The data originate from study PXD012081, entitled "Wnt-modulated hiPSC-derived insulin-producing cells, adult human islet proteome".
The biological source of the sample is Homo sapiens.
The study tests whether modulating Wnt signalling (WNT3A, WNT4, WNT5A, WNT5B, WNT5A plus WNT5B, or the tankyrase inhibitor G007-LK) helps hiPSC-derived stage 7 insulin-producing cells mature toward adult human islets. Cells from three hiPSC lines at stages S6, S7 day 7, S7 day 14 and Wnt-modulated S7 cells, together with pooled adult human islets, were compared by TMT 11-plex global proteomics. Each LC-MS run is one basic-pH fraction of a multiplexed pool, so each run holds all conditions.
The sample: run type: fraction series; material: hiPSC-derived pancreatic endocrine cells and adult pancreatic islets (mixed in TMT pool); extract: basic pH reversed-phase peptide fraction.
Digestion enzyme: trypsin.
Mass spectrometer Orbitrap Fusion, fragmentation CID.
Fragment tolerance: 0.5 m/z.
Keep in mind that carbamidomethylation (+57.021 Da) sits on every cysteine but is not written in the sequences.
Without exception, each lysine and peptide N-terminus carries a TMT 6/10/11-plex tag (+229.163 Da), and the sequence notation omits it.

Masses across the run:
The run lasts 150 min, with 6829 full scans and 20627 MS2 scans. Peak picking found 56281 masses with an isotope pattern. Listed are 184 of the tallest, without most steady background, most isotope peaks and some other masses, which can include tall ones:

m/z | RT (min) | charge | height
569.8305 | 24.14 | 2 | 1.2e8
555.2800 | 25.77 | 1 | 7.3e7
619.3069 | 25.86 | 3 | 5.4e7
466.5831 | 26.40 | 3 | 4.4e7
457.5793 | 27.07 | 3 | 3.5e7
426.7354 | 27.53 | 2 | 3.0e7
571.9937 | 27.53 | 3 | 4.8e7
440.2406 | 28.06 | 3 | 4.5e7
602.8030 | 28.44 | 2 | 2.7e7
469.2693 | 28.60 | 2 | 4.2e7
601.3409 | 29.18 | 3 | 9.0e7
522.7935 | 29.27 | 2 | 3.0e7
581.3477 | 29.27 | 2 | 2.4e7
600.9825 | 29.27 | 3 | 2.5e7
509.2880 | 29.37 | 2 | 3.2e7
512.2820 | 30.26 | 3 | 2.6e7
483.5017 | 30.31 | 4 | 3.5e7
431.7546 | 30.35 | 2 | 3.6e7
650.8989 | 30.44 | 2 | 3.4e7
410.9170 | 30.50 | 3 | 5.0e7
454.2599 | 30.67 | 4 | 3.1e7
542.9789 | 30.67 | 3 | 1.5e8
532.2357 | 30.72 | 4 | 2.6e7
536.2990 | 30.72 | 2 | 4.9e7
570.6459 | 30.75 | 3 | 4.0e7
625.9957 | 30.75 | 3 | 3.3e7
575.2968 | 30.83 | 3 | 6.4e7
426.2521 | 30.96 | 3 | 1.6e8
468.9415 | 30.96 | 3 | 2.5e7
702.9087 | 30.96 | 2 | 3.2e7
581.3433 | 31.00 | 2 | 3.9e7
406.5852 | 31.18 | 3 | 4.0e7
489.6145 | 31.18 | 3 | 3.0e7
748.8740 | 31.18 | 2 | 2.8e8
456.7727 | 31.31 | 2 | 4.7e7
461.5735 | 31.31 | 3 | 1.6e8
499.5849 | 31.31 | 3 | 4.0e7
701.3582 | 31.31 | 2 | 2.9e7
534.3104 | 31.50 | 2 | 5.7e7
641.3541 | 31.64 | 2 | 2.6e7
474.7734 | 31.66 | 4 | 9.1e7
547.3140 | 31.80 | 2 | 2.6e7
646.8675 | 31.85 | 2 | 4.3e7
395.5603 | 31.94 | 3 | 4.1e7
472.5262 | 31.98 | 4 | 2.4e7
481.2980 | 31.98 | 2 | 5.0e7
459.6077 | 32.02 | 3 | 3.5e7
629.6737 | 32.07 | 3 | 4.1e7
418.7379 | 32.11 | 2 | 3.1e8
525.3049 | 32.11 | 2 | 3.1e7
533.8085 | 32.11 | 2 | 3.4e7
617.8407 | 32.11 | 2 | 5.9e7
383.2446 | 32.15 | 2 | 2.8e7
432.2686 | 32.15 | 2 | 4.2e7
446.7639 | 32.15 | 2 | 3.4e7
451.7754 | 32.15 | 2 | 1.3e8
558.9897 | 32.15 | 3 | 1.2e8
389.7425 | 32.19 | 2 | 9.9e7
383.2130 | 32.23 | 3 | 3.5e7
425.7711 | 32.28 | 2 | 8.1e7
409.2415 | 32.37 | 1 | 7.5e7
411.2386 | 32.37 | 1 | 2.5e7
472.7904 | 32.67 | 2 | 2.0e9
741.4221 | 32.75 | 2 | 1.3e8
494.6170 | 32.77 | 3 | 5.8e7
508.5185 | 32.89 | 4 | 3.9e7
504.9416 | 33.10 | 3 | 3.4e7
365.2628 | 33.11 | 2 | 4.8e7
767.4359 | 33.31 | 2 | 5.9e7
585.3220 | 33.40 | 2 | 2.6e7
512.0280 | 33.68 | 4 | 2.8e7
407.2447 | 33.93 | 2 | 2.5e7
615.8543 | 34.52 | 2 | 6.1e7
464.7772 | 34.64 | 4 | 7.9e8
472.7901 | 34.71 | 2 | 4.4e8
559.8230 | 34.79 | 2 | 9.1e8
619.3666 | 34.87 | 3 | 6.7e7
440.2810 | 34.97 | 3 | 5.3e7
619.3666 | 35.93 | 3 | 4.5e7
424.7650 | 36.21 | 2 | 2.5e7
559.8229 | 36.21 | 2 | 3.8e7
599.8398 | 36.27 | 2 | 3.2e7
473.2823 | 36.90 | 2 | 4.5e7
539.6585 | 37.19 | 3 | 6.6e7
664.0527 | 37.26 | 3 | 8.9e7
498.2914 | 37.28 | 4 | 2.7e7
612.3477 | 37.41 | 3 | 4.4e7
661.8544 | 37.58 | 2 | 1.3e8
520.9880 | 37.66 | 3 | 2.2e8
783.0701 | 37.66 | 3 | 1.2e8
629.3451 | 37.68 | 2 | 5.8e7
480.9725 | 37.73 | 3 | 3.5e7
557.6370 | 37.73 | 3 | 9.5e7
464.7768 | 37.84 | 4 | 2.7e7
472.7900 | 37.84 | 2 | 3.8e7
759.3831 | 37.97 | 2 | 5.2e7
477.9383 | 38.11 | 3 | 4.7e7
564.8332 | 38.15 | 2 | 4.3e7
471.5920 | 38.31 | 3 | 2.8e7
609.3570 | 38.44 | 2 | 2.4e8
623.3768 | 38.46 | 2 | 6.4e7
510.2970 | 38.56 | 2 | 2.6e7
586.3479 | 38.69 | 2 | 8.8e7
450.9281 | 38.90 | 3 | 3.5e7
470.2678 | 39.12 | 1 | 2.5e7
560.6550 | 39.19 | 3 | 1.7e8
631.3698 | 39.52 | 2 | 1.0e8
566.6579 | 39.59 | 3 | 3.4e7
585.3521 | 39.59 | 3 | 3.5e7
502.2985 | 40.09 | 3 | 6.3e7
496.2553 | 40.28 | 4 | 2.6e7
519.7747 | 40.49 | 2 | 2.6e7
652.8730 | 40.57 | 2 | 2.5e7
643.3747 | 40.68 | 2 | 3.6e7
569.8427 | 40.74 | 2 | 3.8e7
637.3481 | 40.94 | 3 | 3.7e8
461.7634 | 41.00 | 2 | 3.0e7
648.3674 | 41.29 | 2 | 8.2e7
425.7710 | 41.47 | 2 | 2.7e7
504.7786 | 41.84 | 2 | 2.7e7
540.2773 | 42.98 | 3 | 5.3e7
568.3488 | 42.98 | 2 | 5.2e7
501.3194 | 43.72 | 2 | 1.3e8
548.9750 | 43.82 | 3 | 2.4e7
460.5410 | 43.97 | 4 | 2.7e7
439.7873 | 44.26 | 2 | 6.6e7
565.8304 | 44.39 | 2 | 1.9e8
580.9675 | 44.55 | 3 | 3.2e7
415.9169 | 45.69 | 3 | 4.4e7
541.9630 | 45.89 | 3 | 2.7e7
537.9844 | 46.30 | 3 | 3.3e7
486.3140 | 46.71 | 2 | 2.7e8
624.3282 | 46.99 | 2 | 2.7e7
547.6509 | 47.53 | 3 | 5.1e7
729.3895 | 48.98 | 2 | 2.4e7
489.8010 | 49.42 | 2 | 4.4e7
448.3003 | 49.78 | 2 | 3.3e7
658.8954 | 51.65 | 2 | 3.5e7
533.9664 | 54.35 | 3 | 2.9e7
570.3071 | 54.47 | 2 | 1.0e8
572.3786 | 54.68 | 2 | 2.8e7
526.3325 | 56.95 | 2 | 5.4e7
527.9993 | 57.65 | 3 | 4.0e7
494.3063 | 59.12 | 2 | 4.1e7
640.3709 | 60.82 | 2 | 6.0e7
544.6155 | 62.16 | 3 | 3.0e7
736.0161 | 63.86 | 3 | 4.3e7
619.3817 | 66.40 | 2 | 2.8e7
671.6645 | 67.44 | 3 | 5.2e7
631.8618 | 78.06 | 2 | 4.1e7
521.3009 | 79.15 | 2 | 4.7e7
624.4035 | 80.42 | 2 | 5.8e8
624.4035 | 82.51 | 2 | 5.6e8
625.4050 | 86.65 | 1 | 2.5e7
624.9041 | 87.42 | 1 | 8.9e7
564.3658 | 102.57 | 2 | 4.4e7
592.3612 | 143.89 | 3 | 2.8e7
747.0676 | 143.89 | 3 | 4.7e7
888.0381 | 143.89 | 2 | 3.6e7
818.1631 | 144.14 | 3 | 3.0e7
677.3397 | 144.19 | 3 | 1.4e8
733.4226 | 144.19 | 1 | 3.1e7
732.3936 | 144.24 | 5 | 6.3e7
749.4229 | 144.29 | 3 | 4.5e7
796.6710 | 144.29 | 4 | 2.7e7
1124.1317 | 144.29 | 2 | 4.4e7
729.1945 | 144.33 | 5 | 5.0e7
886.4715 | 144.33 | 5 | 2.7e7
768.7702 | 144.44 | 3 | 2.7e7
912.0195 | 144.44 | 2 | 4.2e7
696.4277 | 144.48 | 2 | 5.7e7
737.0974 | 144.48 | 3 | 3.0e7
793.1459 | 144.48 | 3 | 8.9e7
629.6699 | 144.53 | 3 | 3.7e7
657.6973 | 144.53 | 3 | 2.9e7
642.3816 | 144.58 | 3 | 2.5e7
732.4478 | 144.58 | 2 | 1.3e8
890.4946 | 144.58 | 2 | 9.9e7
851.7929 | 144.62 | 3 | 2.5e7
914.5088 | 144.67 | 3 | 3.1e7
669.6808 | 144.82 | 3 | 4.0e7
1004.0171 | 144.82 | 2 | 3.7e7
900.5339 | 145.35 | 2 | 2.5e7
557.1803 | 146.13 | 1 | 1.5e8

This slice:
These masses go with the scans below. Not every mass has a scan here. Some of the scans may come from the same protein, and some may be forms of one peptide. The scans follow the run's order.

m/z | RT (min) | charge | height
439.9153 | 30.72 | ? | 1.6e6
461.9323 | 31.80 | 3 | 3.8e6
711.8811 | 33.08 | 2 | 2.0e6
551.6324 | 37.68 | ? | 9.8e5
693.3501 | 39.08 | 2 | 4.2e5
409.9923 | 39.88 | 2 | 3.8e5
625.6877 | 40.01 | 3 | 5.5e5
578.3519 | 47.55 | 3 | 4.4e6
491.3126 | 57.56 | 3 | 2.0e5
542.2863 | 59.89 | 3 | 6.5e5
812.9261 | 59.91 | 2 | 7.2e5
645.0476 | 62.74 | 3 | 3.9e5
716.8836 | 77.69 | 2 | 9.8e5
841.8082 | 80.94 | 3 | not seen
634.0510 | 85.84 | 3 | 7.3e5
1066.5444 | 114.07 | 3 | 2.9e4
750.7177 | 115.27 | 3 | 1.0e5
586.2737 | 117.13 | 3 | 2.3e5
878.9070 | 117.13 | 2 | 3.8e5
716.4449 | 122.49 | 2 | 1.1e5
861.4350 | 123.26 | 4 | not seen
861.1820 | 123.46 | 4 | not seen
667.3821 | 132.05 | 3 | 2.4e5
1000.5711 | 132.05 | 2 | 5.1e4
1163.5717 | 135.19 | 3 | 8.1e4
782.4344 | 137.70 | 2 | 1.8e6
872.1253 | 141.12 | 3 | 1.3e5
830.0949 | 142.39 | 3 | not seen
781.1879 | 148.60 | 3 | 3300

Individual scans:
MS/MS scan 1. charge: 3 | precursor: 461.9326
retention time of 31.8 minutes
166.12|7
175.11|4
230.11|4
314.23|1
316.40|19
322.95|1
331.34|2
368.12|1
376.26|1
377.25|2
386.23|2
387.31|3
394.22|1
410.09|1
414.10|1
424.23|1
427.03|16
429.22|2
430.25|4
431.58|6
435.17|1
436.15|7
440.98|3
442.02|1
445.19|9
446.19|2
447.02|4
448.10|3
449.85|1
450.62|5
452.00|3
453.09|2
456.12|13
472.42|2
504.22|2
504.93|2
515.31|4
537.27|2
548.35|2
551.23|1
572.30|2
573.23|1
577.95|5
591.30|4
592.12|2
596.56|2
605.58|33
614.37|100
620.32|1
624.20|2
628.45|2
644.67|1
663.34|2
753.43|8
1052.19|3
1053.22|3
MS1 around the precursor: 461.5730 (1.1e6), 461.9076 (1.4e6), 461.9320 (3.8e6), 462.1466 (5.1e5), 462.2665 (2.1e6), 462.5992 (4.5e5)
Peak annotations: y1 at 175.11; y3++ at 316.40; y6++ at 504.22; b3 at 624.20; b4 at 753.43; b5++ at 427.03; b6++ at 605.58; y2-NH3 at 515.31; y3-NH3 at 614.37; p-H2O+++ at 456.12
ID: FCSEVKR
Confidence in the match: high, 90%
Other possibilities: -
Protein: Cytoplasmic FMR1-interacting protein 2 (CYFIP2, Q96F07)

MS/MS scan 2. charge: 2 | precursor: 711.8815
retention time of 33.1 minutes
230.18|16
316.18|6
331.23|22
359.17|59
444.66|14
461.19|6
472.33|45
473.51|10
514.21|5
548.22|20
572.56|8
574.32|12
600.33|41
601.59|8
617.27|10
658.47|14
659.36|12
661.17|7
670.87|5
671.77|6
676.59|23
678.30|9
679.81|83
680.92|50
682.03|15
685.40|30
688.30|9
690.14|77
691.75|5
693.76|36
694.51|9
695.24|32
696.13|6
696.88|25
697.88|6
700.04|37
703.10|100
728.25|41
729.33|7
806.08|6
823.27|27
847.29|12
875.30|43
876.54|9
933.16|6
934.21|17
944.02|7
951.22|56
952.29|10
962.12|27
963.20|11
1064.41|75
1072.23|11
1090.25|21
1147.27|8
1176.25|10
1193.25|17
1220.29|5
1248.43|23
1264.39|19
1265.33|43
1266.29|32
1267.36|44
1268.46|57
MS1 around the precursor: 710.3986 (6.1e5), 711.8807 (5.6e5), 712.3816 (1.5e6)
Peak annotations: y4 at 461.19; y5 at 548.22; y6 at 695.24; y7 at 823.27; y8 at 951.22; y9 at 1064.41; b1 at 359.17; b2 at 472.33; b3 at 600.33; b4 at 728.25; b5 at 875.30; b7 at 1090.25; b8 at 1147.27; b9 at 1248.43; y3-NH3 at 316.18; y7-NH3 at 806.08; y8-H2O at 933.16; a1 at 331.23; p-H2O++ at 703.10; b2 isotope at 473.51; y6 isotope at 696.13; b4 isotope at 729.33; y8 isotope at 952.29
ID: EIQQFSQGTR
Confidence in the match: very high, 99%
Other possibilities: -
Protein: Nucleolus and neural progenitor protein (NEPRO, Q6NW34)

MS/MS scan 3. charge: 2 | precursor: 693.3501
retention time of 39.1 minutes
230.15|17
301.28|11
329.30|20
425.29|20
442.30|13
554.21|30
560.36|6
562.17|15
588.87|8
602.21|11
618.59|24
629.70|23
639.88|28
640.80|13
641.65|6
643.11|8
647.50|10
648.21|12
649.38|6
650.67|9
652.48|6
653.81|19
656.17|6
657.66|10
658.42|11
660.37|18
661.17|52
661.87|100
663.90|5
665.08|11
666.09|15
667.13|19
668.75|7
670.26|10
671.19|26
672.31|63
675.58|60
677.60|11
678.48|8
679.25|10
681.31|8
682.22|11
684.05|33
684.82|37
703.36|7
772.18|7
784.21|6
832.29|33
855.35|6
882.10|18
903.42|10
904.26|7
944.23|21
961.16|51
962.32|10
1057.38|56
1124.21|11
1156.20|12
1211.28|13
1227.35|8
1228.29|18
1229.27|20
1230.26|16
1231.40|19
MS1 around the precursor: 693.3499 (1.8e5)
Peak annotations: y3 at 425.29; y4 at 554.21; y6 at 784.21; y7 at 944.23; y8 at 1057.38; b1 at 329.30; b2 at 442.30; b3 at 602.21; b4 at 703.36; b5 at 832.29; b6 at 961.16; a1 at 301.28; p-H2O++ at 684.05; b6 isotope at 962.32
ID: VLCTEEYSR
Confidence in the match: very high, 99%
Other possibilities: -
Protein: Netrin-G2 (NTNG2, Q96CW9)

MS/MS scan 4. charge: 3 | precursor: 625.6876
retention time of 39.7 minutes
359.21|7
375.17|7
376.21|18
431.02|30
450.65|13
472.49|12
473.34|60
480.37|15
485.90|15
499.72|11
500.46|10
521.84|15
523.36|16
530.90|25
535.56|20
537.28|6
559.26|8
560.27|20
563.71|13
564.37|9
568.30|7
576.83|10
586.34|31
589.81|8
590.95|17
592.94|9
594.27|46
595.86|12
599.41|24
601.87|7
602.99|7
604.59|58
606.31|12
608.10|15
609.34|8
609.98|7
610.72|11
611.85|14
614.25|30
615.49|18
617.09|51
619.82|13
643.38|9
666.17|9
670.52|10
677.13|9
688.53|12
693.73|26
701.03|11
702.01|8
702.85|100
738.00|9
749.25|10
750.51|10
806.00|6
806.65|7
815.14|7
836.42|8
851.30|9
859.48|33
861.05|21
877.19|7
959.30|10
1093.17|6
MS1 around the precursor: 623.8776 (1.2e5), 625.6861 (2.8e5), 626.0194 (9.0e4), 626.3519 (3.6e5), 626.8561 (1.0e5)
Peak annotations: y1 at 376.21; y2 at 523.36; y4 at 749.25; y4++ at 375.17; y5 at 806.65; b6++ at 450.65; b7++ at 499.72; b8++ at 535.56; b9++ at 563.71; b11++ at 677.13; b12++ at 750.51; y1-NH3 at 359.21; b3-NH3 at 568.30; p-H2O+++ at 619.82
ID: RAQEQGVAGPEFK
Confidence in the match: very high, 98%
Other possibilities: -
Protein: Kinesin-like protein KIF21B (KIF21B, O75037)

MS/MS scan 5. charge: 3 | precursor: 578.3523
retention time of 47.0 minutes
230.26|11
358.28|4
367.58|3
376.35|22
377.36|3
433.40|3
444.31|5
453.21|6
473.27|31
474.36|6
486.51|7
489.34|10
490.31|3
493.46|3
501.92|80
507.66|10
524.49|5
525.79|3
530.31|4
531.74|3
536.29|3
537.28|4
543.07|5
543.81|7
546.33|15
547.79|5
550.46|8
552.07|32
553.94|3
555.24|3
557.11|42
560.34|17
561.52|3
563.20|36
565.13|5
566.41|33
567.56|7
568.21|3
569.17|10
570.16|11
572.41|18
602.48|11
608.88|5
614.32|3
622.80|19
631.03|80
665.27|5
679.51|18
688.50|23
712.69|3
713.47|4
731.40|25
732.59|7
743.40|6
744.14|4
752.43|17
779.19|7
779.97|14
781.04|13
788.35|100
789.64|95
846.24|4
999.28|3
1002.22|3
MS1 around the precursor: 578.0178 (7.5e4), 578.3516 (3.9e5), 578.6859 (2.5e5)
Peak annotations: y1 at 376.35; y2 at 489.34; y3 at 602.48; y4 at 731.40; y7++ at 631.03; y8++ at 688.50; b2 at 473.27; b3 at 530.31; b4++ at 444.31; b5++ at 501.92; b6++ at 566.41; b7++ at 622.80; b8++ or y8-H2O++ at 679.51; p-H2O+++ at 572.41; y1 isotope at 377.36; b2 isotope at 474.36; y2 isotope at 490.31; y4 isotope at 732.59
ID: QDGKDEIIK
Confidence in the match: very high, 99%
Other possibilities: -
Protein: Cytoplasmic FMR1-interacting protein 2 (CYFIP2, Q96F07)

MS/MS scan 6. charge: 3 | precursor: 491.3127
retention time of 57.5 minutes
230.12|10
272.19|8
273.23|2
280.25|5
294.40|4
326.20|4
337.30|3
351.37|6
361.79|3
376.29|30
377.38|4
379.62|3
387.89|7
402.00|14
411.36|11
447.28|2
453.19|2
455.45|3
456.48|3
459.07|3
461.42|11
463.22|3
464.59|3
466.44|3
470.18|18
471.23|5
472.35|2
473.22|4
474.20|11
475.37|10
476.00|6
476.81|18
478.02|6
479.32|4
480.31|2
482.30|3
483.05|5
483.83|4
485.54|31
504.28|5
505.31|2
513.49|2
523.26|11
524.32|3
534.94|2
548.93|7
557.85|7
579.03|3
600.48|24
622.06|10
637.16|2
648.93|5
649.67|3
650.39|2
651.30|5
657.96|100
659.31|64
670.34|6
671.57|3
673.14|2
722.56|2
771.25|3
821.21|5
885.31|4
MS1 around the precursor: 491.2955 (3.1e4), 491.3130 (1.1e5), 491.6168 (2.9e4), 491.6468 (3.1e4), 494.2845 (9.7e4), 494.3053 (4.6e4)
Peak annotations: y1 at 376.29; y2 at 473.22; p-H2O+++ at 485.54; y1 isotope at 377.38
ID: KNPSNPK
Confidence in the match: low, 60%
Other possibilities: anything else (low, 40%)
Protein: Transcriptional regulator QRICH1 (QRICH1, Q2TAL8), if the peptide is right

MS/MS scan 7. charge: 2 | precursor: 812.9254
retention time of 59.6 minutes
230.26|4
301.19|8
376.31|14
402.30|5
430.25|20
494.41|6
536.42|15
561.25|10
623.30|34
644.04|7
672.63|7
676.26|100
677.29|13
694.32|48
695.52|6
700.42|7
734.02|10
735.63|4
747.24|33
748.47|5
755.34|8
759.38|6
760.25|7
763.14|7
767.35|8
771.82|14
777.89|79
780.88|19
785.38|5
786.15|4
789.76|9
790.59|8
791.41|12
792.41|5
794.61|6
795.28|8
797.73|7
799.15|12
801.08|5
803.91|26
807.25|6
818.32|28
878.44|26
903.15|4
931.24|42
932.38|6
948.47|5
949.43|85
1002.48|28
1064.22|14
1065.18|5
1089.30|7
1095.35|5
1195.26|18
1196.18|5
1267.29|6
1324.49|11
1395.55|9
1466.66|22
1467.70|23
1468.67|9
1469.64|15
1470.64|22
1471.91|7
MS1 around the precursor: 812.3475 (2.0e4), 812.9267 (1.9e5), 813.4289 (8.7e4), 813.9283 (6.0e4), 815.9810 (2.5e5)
Peak annotations: y1 at 376.31; y2 at 536.42; y3 at 623.30; y4 at 694.32; y5 at 807.25; y6 at 878.44; y7 at 949.43; y8 at 1064.22; y9 at 1195.26; y10 at 1324.49; b1 at 301.19; b2 at 430.25; b3 at 561.25; b4 at 676.26; b5 at 747.24; b6 at 818.32; b7 at 931.24; b8 at 1002.48; b9 at 1089.30; a2 at 402.30; p-H2O++ at 803.91; y8 isotope at 1065.18; y9 isotope at 1196.18
ID: AEMDAAIASCK
Confidence in the match: very high, 99%
Other possibilities: -
Protein: Methylmalonate-semialdehyde/malonate-semialdehyde dehydrogenase [acylating], mitochondrial (ALDH6A1, Q02252)

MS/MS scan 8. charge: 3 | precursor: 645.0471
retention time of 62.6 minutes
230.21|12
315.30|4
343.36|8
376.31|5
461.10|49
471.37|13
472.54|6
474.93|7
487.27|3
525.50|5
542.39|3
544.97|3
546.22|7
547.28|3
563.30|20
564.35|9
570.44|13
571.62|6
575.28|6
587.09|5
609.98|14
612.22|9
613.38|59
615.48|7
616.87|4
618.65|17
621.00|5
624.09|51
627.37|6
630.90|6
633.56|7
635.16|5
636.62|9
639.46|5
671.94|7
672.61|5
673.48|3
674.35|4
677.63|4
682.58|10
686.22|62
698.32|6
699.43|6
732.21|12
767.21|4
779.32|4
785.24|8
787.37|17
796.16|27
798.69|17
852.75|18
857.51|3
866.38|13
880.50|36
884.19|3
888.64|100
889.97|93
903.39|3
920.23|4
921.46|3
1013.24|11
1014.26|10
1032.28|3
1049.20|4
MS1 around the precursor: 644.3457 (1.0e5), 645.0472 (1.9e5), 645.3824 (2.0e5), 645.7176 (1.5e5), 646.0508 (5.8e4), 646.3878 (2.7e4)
Peak annotations: y4 at 563.30; y5++ at 461.10; y8++ at 618.65; y9++ at 682.58; y10++ at 732.21; y11++ at 796.16; b1 at 343.36; b2 at 471.37; b3 at 570.44; b4 at 698.32; b8++ at 686.22; b10++ at 798.69; b11++ at 880.50; a1 at 315.30; a3 at 542.39; y4 isotope at 564.35; b3 isotope at 571.62
ID: LQVQSVEKPQYR
Confidence in the match: very high, 99%
Other possibilities: -
Protein: Mitochondrial basic amino acids transporter (SLC25A29, Q8N8R3)

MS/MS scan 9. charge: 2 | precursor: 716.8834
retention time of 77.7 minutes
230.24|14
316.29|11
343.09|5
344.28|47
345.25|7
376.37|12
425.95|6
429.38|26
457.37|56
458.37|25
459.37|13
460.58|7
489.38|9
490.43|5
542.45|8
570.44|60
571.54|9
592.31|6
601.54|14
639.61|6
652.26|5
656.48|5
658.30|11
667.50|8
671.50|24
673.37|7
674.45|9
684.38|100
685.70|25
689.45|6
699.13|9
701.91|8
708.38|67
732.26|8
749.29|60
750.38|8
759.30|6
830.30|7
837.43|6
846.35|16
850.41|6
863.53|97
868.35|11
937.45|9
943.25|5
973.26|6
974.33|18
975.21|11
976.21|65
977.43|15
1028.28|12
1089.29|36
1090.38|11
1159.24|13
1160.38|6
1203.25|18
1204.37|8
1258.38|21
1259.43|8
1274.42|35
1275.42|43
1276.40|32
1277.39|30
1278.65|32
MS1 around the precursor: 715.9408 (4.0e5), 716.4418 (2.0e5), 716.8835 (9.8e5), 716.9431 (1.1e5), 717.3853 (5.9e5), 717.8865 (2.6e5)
Peak annotations: y5 at 652.26; y6 at 749.29; y7 at 863.53; y8 at 976.21; y9 at 1089.29; b1 at 344.28; b2 at 457.37; b3 at 570.44; b4 at 684.38; b6 at 868.35; b7 at 1028.28; b9 at 1258.38; y6-NH3 at 732.26; y7-NH3 at 846.35; b4-NH3 at 667.50; b6-H2O at 850.41; a1 at 316.29; a2 at 429.38; a3 at 542.45; a4 at 656.48; b3 isotope at 571.54; y6 isotope at 750.38; y9 isotope at 1090.38; b9 isotope at 1259.43
ID: NLINPSCMVR
Confidence in the match: very high, 99%
Other possibilities: -
Protein: Ran-binding protein 6 (RANBP6, O60518)

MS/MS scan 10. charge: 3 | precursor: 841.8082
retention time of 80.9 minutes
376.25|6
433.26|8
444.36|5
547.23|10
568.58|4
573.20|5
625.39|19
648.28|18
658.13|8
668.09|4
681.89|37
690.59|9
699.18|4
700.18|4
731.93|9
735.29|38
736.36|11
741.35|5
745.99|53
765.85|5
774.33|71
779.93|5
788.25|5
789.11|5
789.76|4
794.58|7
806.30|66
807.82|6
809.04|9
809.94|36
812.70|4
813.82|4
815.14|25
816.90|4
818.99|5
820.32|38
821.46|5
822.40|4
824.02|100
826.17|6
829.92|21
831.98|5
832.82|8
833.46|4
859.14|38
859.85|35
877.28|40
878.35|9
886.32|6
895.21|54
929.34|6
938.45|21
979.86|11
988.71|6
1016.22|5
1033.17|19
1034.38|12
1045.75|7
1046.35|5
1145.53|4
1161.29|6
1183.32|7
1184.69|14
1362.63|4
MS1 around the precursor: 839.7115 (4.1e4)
Peak annotations: y1 at 376.25; y2 at 433.26; y3 at 547.23; y4 at 648.28; y5 at 735.29; y6 at 806.30; y7 at 877.28; y14++ at 818.99; b7++ at 625.39; b8 at 1362.63; b8++ at 681.89; b9++ at 745.99; b10++ at 774.33; b11++ at 824.02; b12++ at 859.14; b13++ at 895.21; b14++ at 938.45; y6-H2O at 788.25; y14-H2O++ at 809.94; b3-NH3 at 741.35; b14-H2O++ at 929.34; b15-H2O++ at 979.86; b11-H2O++ or b11-NH3++ at 815.14; y5 isotope at 736.36; y7 isotope at 878.35
ID: NKGEFTNLQGVAASTNGK
Confidence in the match: very high, 99%
Other possibilities: -
Protein: Tripartite motif-containing protein 2 (TRIM2, Q9C040)

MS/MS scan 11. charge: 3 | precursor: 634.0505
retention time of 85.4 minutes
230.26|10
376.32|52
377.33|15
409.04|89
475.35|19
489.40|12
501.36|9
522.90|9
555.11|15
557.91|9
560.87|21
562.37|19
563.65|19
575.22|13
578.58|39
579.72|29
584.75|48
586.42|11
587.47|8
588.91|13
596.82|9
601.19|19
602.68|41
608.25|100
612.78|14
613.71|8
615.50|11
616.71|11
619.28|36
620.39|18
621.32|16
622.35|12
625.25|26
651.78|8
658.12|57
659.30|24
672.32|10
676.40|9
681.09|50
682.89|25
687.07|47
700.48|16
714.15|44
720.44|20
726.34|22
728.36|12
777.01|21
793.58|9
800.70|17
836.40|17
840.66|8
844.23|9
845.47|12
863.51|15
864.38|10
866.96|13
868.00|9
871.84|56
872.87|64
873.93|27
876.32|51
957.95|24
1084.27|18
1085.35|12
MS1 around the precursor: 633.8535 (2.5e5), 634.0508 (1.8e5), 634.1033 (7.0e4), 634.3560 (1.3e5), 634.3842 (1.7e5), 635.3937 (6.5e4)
Peak annotations: y5++ at 409.04; y7++ at 522.90; y12++ at 800.70; b3 at 501.36; b5 at 728.36; b9++ at 578.58; b12++ at 863.51; y10++ or a5 at 700.48
ID: ASLQVQLDAVNKR
Confidence in the match: low, 50%
Other possibilities: anything else (low, 50%)
Protein: Tripartite motif-containing protein 2 (TRIM2, Q9C040), if the peptide is right

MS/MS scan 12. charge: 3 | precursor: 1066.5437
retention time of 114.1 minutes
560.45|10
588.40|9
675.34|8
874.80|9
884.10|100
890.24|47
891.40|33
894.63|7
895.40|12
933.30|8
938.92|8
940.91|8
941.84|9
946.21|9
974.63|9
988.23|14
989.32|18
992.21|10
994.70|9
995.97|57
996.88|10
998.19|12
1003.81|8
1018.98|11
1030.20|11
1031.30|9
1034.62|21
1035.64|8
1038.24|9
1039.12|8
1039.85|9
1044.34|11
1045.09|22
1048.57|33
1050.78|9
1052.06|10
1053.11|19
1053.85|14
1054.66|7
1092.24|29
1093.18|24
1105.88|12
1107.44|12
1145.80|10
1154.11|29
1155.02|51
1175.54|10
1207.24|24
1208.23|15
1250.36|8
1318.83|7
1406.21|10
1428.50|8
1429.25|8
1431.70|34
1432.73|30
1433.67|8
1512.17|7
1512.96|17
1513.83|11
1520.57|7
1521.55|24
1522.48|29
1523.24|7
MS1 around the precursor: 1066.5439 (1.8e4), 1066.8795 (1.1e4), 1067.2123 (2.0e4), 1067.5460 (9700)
Peak annotations: y8 at 890.24; y10 at 1092.24; y11 at 1207.24; y14++ at 884.10; y16++ at 998.19; y19++ at 1105.88; y25++ at 1428.50; b7 at 988.23; b12 at 1431.70; b13++ at 894.63; b15++ at 995.97; b18++ at 1155.02; b23++ at 1406.21; b25++ at 1512.17; b16-H2O++ at 1044.34; b8 or b16-NH3++ at 1045.09; y8 isotope at 891.40; y10 isotope at 1093.18; y11 isotope at 1208.23; b12 isotope at 1432.73
ID: LTSNQSQGSALDKSDDSDSSLSEVLR
Confidence in the match: very high, 99%
Other possibilities: -
Protein: Kinesin-like protein KIF21B (KIF21B, O75037)

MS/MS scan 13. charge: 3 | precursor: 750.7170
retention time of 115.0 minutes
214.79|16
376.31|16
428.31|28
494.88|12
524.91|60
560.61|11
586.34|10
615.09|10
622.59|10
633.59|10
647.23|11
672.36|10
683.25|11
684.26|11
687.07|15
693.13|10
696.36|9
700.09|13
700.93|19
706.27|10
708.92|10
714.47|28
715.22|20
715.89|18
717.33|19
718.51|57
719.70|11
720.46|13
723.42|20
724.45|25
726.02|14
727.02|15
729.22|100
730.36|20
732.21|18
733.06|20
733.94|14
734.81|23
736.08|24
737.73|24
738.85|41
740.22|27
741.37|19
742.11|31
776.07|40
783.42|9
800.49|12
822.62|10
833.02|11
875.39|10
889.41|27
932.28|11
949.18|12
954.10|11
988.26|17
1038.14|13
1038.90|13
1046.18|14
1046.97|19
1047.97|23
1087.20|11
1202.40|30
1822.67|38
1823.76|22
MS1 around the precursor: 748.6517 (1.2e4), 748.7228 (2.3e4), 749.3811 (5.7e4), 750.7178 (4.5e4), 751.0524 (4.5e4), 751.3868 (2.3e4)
Peak annotations: y3 at 428.31; y3++ at 214.79; y5 at 706.27; y8 at 949.18; y9++ at 524.91; y13++ at 737.73; y15++ at 875.39; y17++ at 954.10; b5 at 776.07; b6 at 889.41; b7 at 988.26; b9 at 1202.40; b15 at 1822.67; y8-NH3 at 932.28; y12-H2O++ at 672.36; y13-NH3++ or y13-H2O++ at 729.22; b15 isotope at 1823.76
ID: LASCDIVVDVGGEYDPRR
Confidence in the match: very high, 99%
Other possibilities: -
Protein: MYG1 exonuclease (MYG1, Q9HB07)

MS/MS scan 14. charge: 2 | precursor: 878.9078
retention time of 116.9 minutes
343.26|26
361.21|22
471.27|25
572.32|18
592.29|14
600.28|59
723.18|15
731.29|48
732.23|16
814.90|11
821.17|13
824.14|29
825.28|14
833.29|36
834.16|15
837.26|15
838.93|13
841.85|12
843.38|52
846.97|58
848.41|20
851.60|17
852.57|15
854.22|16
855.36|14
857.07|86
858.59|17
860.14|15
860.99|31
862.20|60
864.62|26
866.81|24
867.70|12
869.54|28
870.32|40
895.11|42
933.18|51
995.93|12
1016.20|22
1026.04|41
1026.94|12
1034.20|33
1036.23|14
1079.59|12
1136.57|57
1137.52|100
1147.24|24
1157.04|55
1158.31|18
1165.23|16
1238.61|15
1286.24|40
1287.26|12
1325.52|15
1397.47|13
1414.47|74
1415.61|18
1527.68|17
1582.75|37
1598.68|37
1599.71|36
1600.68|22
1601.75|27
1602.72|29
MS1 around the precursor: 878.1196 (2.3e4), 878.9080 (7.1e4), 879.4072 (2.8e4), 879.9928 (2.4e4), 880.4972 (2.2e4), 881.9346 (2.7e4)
Peak annotations: y5 at 723.18; y6 at 824.14; y7 at 895.11; y8 at 1026.04; y9 at 1157.04; y10 at 1286.24; y11 at 1414.47; b1 at 343.26; b2 at 471.27; b3 at 600.28; b4 at 731.29; b5 at 862.20; b6 at 933.18; b7 at 1034.20; b8 at 1165.23; b9 at 1325.52; b7-H2O at 1016.20; b8-H2O at 1147.24; a3 at 572.32; p-H2O++ at 869.54; b4 isotope at 732.23; y6 isotope at 825.28; y8 isotope at 1026.94; y10 isotope at 1287.26; y11 isotope at 1415.61
ID: LQEMMATMCQER
Confidence in the match: very high, 99%
Other possibilities: -
Protein: tRNA N6-adenosine threonylcarbamoyltransferase (OSGEP, Q9NPF4)

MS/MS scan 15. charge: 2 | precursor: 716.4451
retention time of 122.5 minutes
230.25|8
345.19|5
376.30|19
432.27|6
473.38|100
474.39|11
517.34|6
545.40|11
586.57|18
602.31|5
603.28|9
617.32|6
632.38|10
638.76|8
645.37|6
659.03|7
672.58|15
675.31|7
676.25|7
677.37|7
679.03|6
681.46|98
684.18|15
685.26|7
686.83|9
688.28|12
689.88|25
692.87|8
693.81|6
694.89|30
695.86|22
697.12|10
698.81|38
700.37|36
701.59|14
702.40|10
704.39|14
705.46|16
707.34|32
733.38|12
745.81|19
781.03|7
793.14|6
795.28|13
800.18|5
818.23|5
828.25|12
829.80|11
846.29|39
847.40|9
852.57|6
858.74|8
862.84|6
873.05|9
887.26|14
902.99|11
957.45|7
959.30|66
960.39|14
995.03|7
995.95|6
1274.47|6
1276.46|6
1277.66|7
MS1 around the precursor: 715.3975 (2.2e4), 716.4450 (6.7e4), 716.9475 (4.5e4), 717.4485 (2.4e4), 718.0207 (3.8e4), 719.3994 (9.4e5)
Peak annotations: y1 at 376.30; y2 at 473.38; y3 at 586.57; b1 at 345.19; b2 at 432.27; b3 at 545.40; b4 at 632.38; b5 at 733.38; b6 at 846.29; b7 at 959.30; a3 at 517.34; p-H2O++ at 707.34; y2 isotope at 474.39; b6 isotope at 847.40; b7 isotope at 960.39
ID: DSLSTLIPK
Confidence in the match: very high, 99%
Other possibilities: -
Protein: Ankyrin repeat domain-containing protein 50 (ANKRD50, Q9ULJ7)

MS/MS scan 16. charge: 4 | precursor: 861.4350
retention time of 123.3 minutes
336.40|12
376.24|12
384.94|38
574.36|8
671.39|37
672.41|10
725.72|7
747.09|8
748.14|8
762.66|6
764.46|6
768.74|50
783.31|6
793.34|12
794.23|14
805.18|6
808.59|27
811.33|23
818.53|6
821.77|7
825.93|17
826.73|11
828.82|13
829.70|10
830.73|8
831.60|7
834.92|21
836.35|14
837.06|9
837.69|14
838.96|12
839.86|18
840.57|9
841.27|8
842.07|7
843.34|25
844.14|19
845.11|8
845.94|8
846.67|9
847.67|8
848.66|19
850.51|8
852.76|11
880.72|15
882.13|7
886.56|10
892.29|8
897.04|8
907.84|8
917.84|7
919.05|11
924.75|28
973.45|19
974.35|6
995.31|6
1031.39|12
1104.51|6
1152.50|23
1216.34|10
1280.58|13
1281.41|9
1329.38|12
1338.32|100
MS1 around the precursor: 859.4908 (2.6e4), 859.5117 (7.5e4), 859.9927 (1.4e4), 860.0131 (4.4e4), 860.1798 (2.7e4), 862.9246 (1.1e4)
Peak annotations: y1 at 376.24; y3 at 574.36; y4 at 671.39; y4++ at 336.40; y5 at 768.74; y5++ at 384.94; b9++ at 793.34; b10++ at 837.06; b11++ at 880.72; b12++ at 973.45; b13++ at 1031.39; b15++ at 1152.50; b16++ at 1216.34; b17++ at 1280.58; y4 isotope at 672.41
ID: LEFDYSEDKSSWDNQQENPPPTK isolated at M+1
Confidence in the match: high, 95%
Other possibilities: -
Protein: Transforming acidic coiled-coil-containing protein 2 (TACC2, O95359)

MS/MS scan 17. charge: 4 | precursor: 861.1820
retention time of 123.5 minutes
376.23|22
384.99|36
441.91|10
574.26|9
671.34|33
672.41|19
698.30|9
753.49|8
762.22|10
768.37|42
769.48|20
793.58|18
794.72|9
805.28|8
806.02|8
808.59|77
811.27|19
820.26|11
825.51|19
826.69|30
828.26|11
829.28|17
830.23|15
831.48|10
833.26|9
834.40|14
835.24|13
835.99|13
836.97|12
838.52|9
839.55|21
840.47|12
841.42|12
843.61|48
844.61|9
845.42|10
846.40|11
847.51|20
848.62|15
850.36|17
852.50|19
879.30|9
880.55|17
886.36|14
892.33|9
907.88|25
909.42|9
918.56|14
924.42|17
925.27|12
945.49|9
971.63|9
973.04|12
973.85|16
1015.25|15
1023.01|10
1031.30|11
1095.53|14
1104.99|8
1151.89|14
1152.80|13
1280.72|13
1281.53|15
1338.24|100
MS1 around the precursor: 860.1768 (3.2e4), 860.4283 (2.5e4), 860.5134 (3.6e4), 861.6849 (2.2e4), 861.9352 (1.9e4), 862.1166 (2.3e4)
Peak annotations: y1 at 376.23; y3 at 574.26; y4 at 671.34; y5 at 768.37; y5++ at 384.99; y6++ at 441.91; y17+++ at 820.26; b9++ at 793.58; b11++ at 880.55; b13++ at 1031.30; b15++ at 1151.89; b17++ at 1280.72; b5-H2O at 879.30; b7-H2O at 1095.53; y4 isotope at 672.41; y5 isotope at 769.48
ID: LEFDYSEDKSSWDNQQENPPPTK
Confidence in the match: very high, 99%
Other possibilities: -
Protein: Transforming acidic coiled-coil-containing protein 2 (TACC2, O95359)

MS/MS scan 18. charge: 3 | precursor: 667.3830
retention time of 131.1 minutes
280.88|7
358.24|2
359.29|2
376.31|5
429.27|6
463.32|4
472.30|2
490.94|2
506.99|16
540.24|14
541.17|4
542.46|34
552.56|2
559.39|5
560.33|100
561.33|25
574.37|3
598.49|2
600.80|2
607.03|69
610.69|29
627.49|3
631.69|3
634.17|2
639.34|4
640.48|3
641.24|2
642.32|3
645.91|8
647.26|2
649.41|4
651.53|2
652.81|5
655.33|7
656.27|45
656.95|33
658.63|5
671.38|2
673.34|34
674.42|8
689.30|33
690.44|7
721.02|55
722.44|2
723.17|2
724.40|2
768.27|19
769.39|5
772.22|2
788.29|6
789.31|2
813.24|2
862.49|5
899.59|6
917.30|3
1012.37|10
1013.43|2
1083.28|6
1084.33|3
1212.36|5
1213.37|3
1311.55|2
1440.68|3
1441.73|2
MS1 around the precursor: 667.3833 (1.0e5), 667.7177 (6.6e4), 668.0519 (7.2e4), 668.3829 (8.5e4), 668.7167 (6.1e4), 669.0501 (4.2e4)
Peak annotations: y1 at 376.31; y2 at 463.32; y3 at 560.33; y4 at 689.30; y5 at 788.29; y6 at 917.30; b4 at 574.37; b5 at 673.34; b8 at 1012.37; b8++ at 506.99; b9++ at 542.46; b10++ at 607.03; b11 at 1311.55; b11++ at 656.27; b12 at 1440.68; b12++ at 721.02; y1-H2O at 358.24; y4-H2O at 671.38; y3 isotope at 561.33; b5 isotope at 674.42; y4 isotope at 690.44; y5 isotope at 789.31; b8 isotope at 1013.43; b12 isotope at 1441.73
ID: GLSSVPEIAEVEPSK
Confidence in the match: very high, 99%
Other possibilities: -
Protein: Microtubule-associated protein 2 (MAP2, P11137)

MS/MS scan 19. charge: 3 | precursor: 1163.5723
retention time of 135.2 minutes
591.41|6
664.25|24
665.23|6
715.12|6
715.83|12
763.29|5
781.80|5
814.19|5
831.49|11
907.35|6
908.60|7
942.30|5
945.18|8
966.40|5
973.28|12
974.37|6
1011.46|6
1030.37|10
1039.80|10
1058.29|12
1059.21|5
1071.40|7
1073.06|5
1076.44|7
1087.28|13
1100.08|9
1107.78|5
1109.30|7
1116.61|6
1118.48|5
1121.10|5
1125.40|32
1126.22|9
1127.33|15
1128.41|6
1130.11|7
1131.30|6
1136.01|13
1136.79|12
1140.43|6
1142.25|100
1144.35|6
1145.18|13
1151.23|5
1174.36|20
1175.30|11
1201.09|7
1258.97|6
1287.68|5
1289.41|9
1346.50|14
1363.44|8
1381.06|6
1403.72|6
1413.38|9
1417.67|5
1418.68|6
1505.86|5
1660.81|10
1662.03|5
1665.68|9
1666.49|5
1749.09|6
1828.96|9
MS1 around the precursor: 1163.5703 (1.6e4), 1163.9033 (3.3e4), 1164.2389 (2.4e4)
Peak annotations: y3 at 664.25; y4 at 763.29; y6 at 973.28; y7 at 1030.37; y8 at 1087.28; y9 at 1174.36; y10 at 1289.41; y11 at 1346.50; y21++ at 1127.33; b4 at 715.12; b5 at 814.19; b18++ at 1071.40; b19++ at 1100.08; b21++ at 1201.09; b25++ at 1363.44; y21-H2O++ at 1118.48; y3 isotope at 665.23; y6 isotope at 974.37; y9 isotope at 1175.30
ID: RITDVM[Oxidation]ICAGASGVSSCMGDSGGPLVCQK isolated at M+1
Confidence in the match: low, 50%
Other possibilities: RITDVMICAGASGVSSCM[Oxidation]GDSGGPLVCQK isolated at M+1 (low, 40%)
Protein: Chymotrypsinogen B2 (CTRB2, Q6GPI1) (or a close relative)

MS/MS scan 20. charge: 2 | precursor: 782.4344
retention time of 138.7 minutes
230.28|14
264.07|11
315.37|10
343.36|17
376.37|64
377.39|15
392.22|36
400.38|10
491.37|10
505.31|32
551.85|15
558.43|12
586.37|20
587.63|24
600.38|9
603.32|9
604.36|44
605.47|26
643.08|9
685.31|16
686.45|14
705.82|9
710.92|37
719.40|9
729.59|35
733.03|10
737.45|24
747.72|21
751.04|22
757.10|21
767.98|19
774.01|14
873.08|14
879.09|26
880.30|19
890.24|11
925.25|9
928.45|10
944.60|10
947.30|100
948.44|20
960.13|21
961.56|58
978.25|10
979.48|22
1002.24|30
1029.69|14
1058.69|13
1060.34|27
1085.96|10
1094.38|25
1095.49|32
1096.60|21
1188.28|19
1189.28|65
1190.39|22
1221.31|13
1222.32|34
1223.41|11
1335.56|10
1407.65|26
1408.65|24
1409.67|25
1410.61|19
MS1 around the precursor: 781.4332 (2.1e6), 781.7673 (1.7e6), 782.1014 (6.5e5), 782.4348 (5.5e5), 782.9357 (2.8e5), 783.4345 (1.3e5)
Peak annotations: y1 at 376.37; y2 at 491.37; y3 at 604.36; y4 at 719.40; y6 at 978.25; b1 at 343.36; b2 at 400.38; b3 at 586.37; b4 at 685.31; a1 at 315.37; a3 at 558.43; y1 isotope at 377.39
ID: IGWVCDLDK
Confidence in the match: very high, 99%
Other possibilities: -
Protein: P2X purinoceptor 3 (P2RX3, P56373)

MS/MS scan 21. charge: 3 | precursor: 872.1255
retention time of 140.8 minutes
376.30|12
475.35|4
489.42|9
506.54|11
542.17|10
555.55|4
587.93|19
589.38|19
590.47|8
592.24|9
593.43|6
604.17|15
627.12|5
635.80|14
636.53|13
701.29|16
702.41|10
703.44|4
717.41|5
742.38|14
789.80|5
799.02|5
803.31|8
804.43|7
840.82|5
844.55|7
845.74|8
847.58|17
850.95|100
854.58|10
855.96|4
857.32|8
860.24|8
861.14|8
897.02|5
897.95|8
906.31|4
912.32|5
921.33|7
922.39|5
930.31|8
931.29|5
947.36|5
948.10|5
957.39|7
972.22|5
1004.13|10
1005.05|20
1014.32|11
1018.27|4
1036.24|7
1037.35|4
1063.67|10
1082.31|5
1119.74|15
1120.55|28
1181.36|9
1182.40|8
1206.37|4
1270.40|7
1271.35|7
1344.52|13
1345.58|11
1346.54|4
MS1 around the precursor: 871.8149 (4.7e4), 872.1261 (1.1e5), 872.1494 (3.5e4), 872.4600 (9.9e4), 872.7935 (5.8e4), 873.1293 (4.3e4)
Peak annotations: y1 at 376.30; y2 at 489.42; y3 at 604.17; y6 at 921.33; y7 at 1036.24; y9 at 1270.40; y9++ at 635.80; y15++ at 957.39; y16++ at 1014.32; b3 at 587.93; b4 at 701.29; b6 at 912.32; b8 at 1082.31; b9 at 1181.36; b10 at 1344.52; b12++ at 789.80; b13++ at 847.58; b17++ at 1063.67; b18++ at 1119.74; y16-H2O++ at 1005.05; y6 isotope at 922.39; y7 isotope at 1037.35; b9 isotope at 1182.40; b10 isotope at 1345.58
ID: NEDIPNVAVYPHN[Deamidated]GM[Oxidation]IDLK
Confidence in the match: high, 95%
Other possibilities: -
Protein: Sodium/potassium-transporting ATPase subunit beta-3 (ATP1B3, P54709)

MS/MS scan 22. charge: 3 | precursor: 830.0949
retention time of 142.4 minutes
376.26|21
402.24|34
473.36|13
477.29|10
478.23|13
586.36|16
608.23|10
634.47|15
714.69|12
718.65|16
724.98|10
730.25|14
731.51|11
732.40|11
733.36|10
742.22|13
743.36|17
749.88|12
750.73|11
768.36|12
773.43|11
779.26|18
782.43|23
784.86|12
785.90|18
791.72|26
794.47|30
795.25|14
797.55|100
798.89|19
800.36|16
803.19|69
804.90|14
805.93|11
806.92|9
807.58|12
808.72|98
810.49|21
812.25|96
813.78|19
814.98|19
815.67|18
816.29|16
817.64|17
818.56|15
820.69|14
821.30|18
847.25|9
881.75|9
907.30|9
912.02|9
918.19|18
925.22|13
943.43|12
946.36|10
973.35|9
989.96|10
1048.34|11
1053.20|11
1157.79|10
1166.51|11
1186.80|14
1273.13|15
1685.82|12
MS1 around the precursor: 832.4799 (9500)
Peak annotations: y7 at 812.25; y14 at 1685.82; b3 at 803.19; b3++ at 402.24; b8++ at 718.65; b9++ at 782.43; b16++ at 1157.79; b9-H2O++ at 773.43
ID: KTDWPEGYQLSSAMNFR
Confidence in the match: very high, 99%
Other possibilities: -
Protein: Serine/threonine-protein kinase ICK (CILK1, Q9UPZ9)

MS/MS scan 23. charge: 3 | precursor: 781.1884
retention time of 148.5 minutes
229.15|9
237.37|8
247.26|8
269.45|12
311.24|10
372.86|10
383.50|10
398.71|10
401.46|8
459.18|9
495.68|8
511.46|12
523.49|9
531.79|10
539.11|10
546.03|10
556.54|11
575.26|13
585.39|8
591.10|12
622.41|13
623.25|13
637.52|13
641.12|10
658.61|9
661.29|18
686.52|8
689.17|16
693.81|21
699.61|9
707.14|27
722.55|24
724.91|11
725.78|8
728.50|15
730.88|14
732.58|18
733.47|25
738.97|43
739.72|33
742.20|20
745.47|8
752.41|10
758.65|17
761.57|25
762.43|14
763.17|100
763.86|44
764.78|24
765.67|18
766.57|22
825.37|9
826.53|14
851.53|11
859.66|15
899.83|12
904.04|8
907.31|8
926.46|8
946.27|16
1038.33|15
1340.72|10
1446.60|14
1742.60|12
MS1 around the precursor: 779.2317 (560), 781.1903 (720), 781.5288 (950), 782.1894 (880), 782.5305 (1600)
Peak annotations: nothing assigned
ID: no reliable match

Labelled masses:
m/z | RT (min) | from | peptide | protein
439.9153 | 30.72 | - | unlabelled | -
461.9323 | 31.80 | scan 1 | FCSEVKR | CYFIP2
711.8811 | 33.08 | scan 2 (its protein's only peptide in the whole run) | EIQQFSQGTR | NEPRO (rests on one peptide)
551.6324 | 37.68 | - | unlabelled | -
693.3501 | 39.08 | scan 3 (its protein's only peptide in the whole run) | VLCTEEYSR | NTNG2 (rests on one peptide)
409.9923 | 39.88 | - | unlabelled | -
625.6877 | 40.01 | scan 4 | RAQEQGVAGPEFK | KIF21B
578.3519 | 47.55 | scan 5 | QDGKDEIIK | CYFIP2
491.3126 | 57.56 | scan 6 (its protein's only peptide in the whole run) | KNPSNPK (uncertain) | QRICH1, if the peptide is right (rests on one peptide)
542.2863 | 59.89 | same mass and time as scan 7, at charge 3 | AEMDAAIASCK | ALDH6A1
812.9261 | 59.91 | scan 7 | AEMDAAIASCK | ALDH6A1
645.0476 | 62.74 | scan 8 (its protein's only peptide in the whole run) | LQVQSVEKPQYR | SLC25A29 (rests on one peptide)
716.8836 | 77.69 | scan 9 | NLINPSCMVR | RANBP6
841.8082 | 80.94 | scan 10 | NKGEFTNLQGVAASTNGK | TRIM2
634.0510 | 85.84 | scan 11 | ASLQVQLDAVNKR (uncertain) | TRIM2, if the peptide is right
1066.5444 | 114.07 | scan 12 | LTSNQSQGSALDKSDDSDSSLSEVLR | KIF21B
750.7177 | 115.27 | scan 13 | LASCDIVVDVGGEYDPRR | MYG1
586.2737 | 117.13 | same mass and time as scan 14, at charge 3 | LQEMMATMCQER | OSGEP
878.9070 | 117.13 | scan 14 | LQEMMATMCQER | OSGEP
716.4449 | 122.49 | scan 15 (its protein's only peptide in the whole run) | DSLSTLIPK | ANKRD50 (rests on one peptide)
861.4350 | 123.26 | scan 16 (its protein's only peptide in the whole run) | LEFDYSEDKSSWDNQQENPPPTK isolated at M+1 | TACC2 (rests on one peptide)
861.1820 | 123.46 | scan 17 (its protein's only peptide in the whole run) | LEFDYSEDKSSWDNQQENPPPTK | TACC2 (rests on one peptide)
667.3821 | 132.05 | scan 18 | GLSSVPEIAEVEPSK | MAP2
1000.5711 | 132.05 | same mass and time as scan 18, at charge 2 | GLSSVPEIAEVEPSK | MAP2
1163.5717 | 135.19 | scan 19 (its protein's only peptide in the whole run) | RITDVM[Oxidation]ICAGASGVSSCMGDSGGPLVCQK isolated at M+1 (site uncertain) | CTRB2 (or a close relative) (rests on one peptide)
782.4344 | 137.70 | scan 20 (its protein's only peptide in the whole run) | IGWVCDLDK | P2RX3 (rests on one peptide)
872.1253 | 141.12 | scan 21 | NEDIPNVAVYPHN[Deamidated]GM[Oxidation]IDLK | ATP1B3
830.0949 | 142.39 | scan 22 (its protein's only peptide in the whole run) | KTDWPEGYQLSSAMNFR | CILK1 (rests on one peptide)
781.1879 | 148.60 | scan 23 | unlabelled | -

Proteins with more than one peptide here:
- Scans 1 and 5: 2 peptides of Cytoplasmic FMR1-interacting protein 2 (CYFIP2, Q96F07). These scans cover residues 136-142 and 1213-1221 of its 1278 residues.
- Scans 4 and 12: 2 peptides of Kinesin-like protein KIF21B (KIF21B, O75037). These scans cover residues 130-142 and 1256-1281 of its 1637 residues.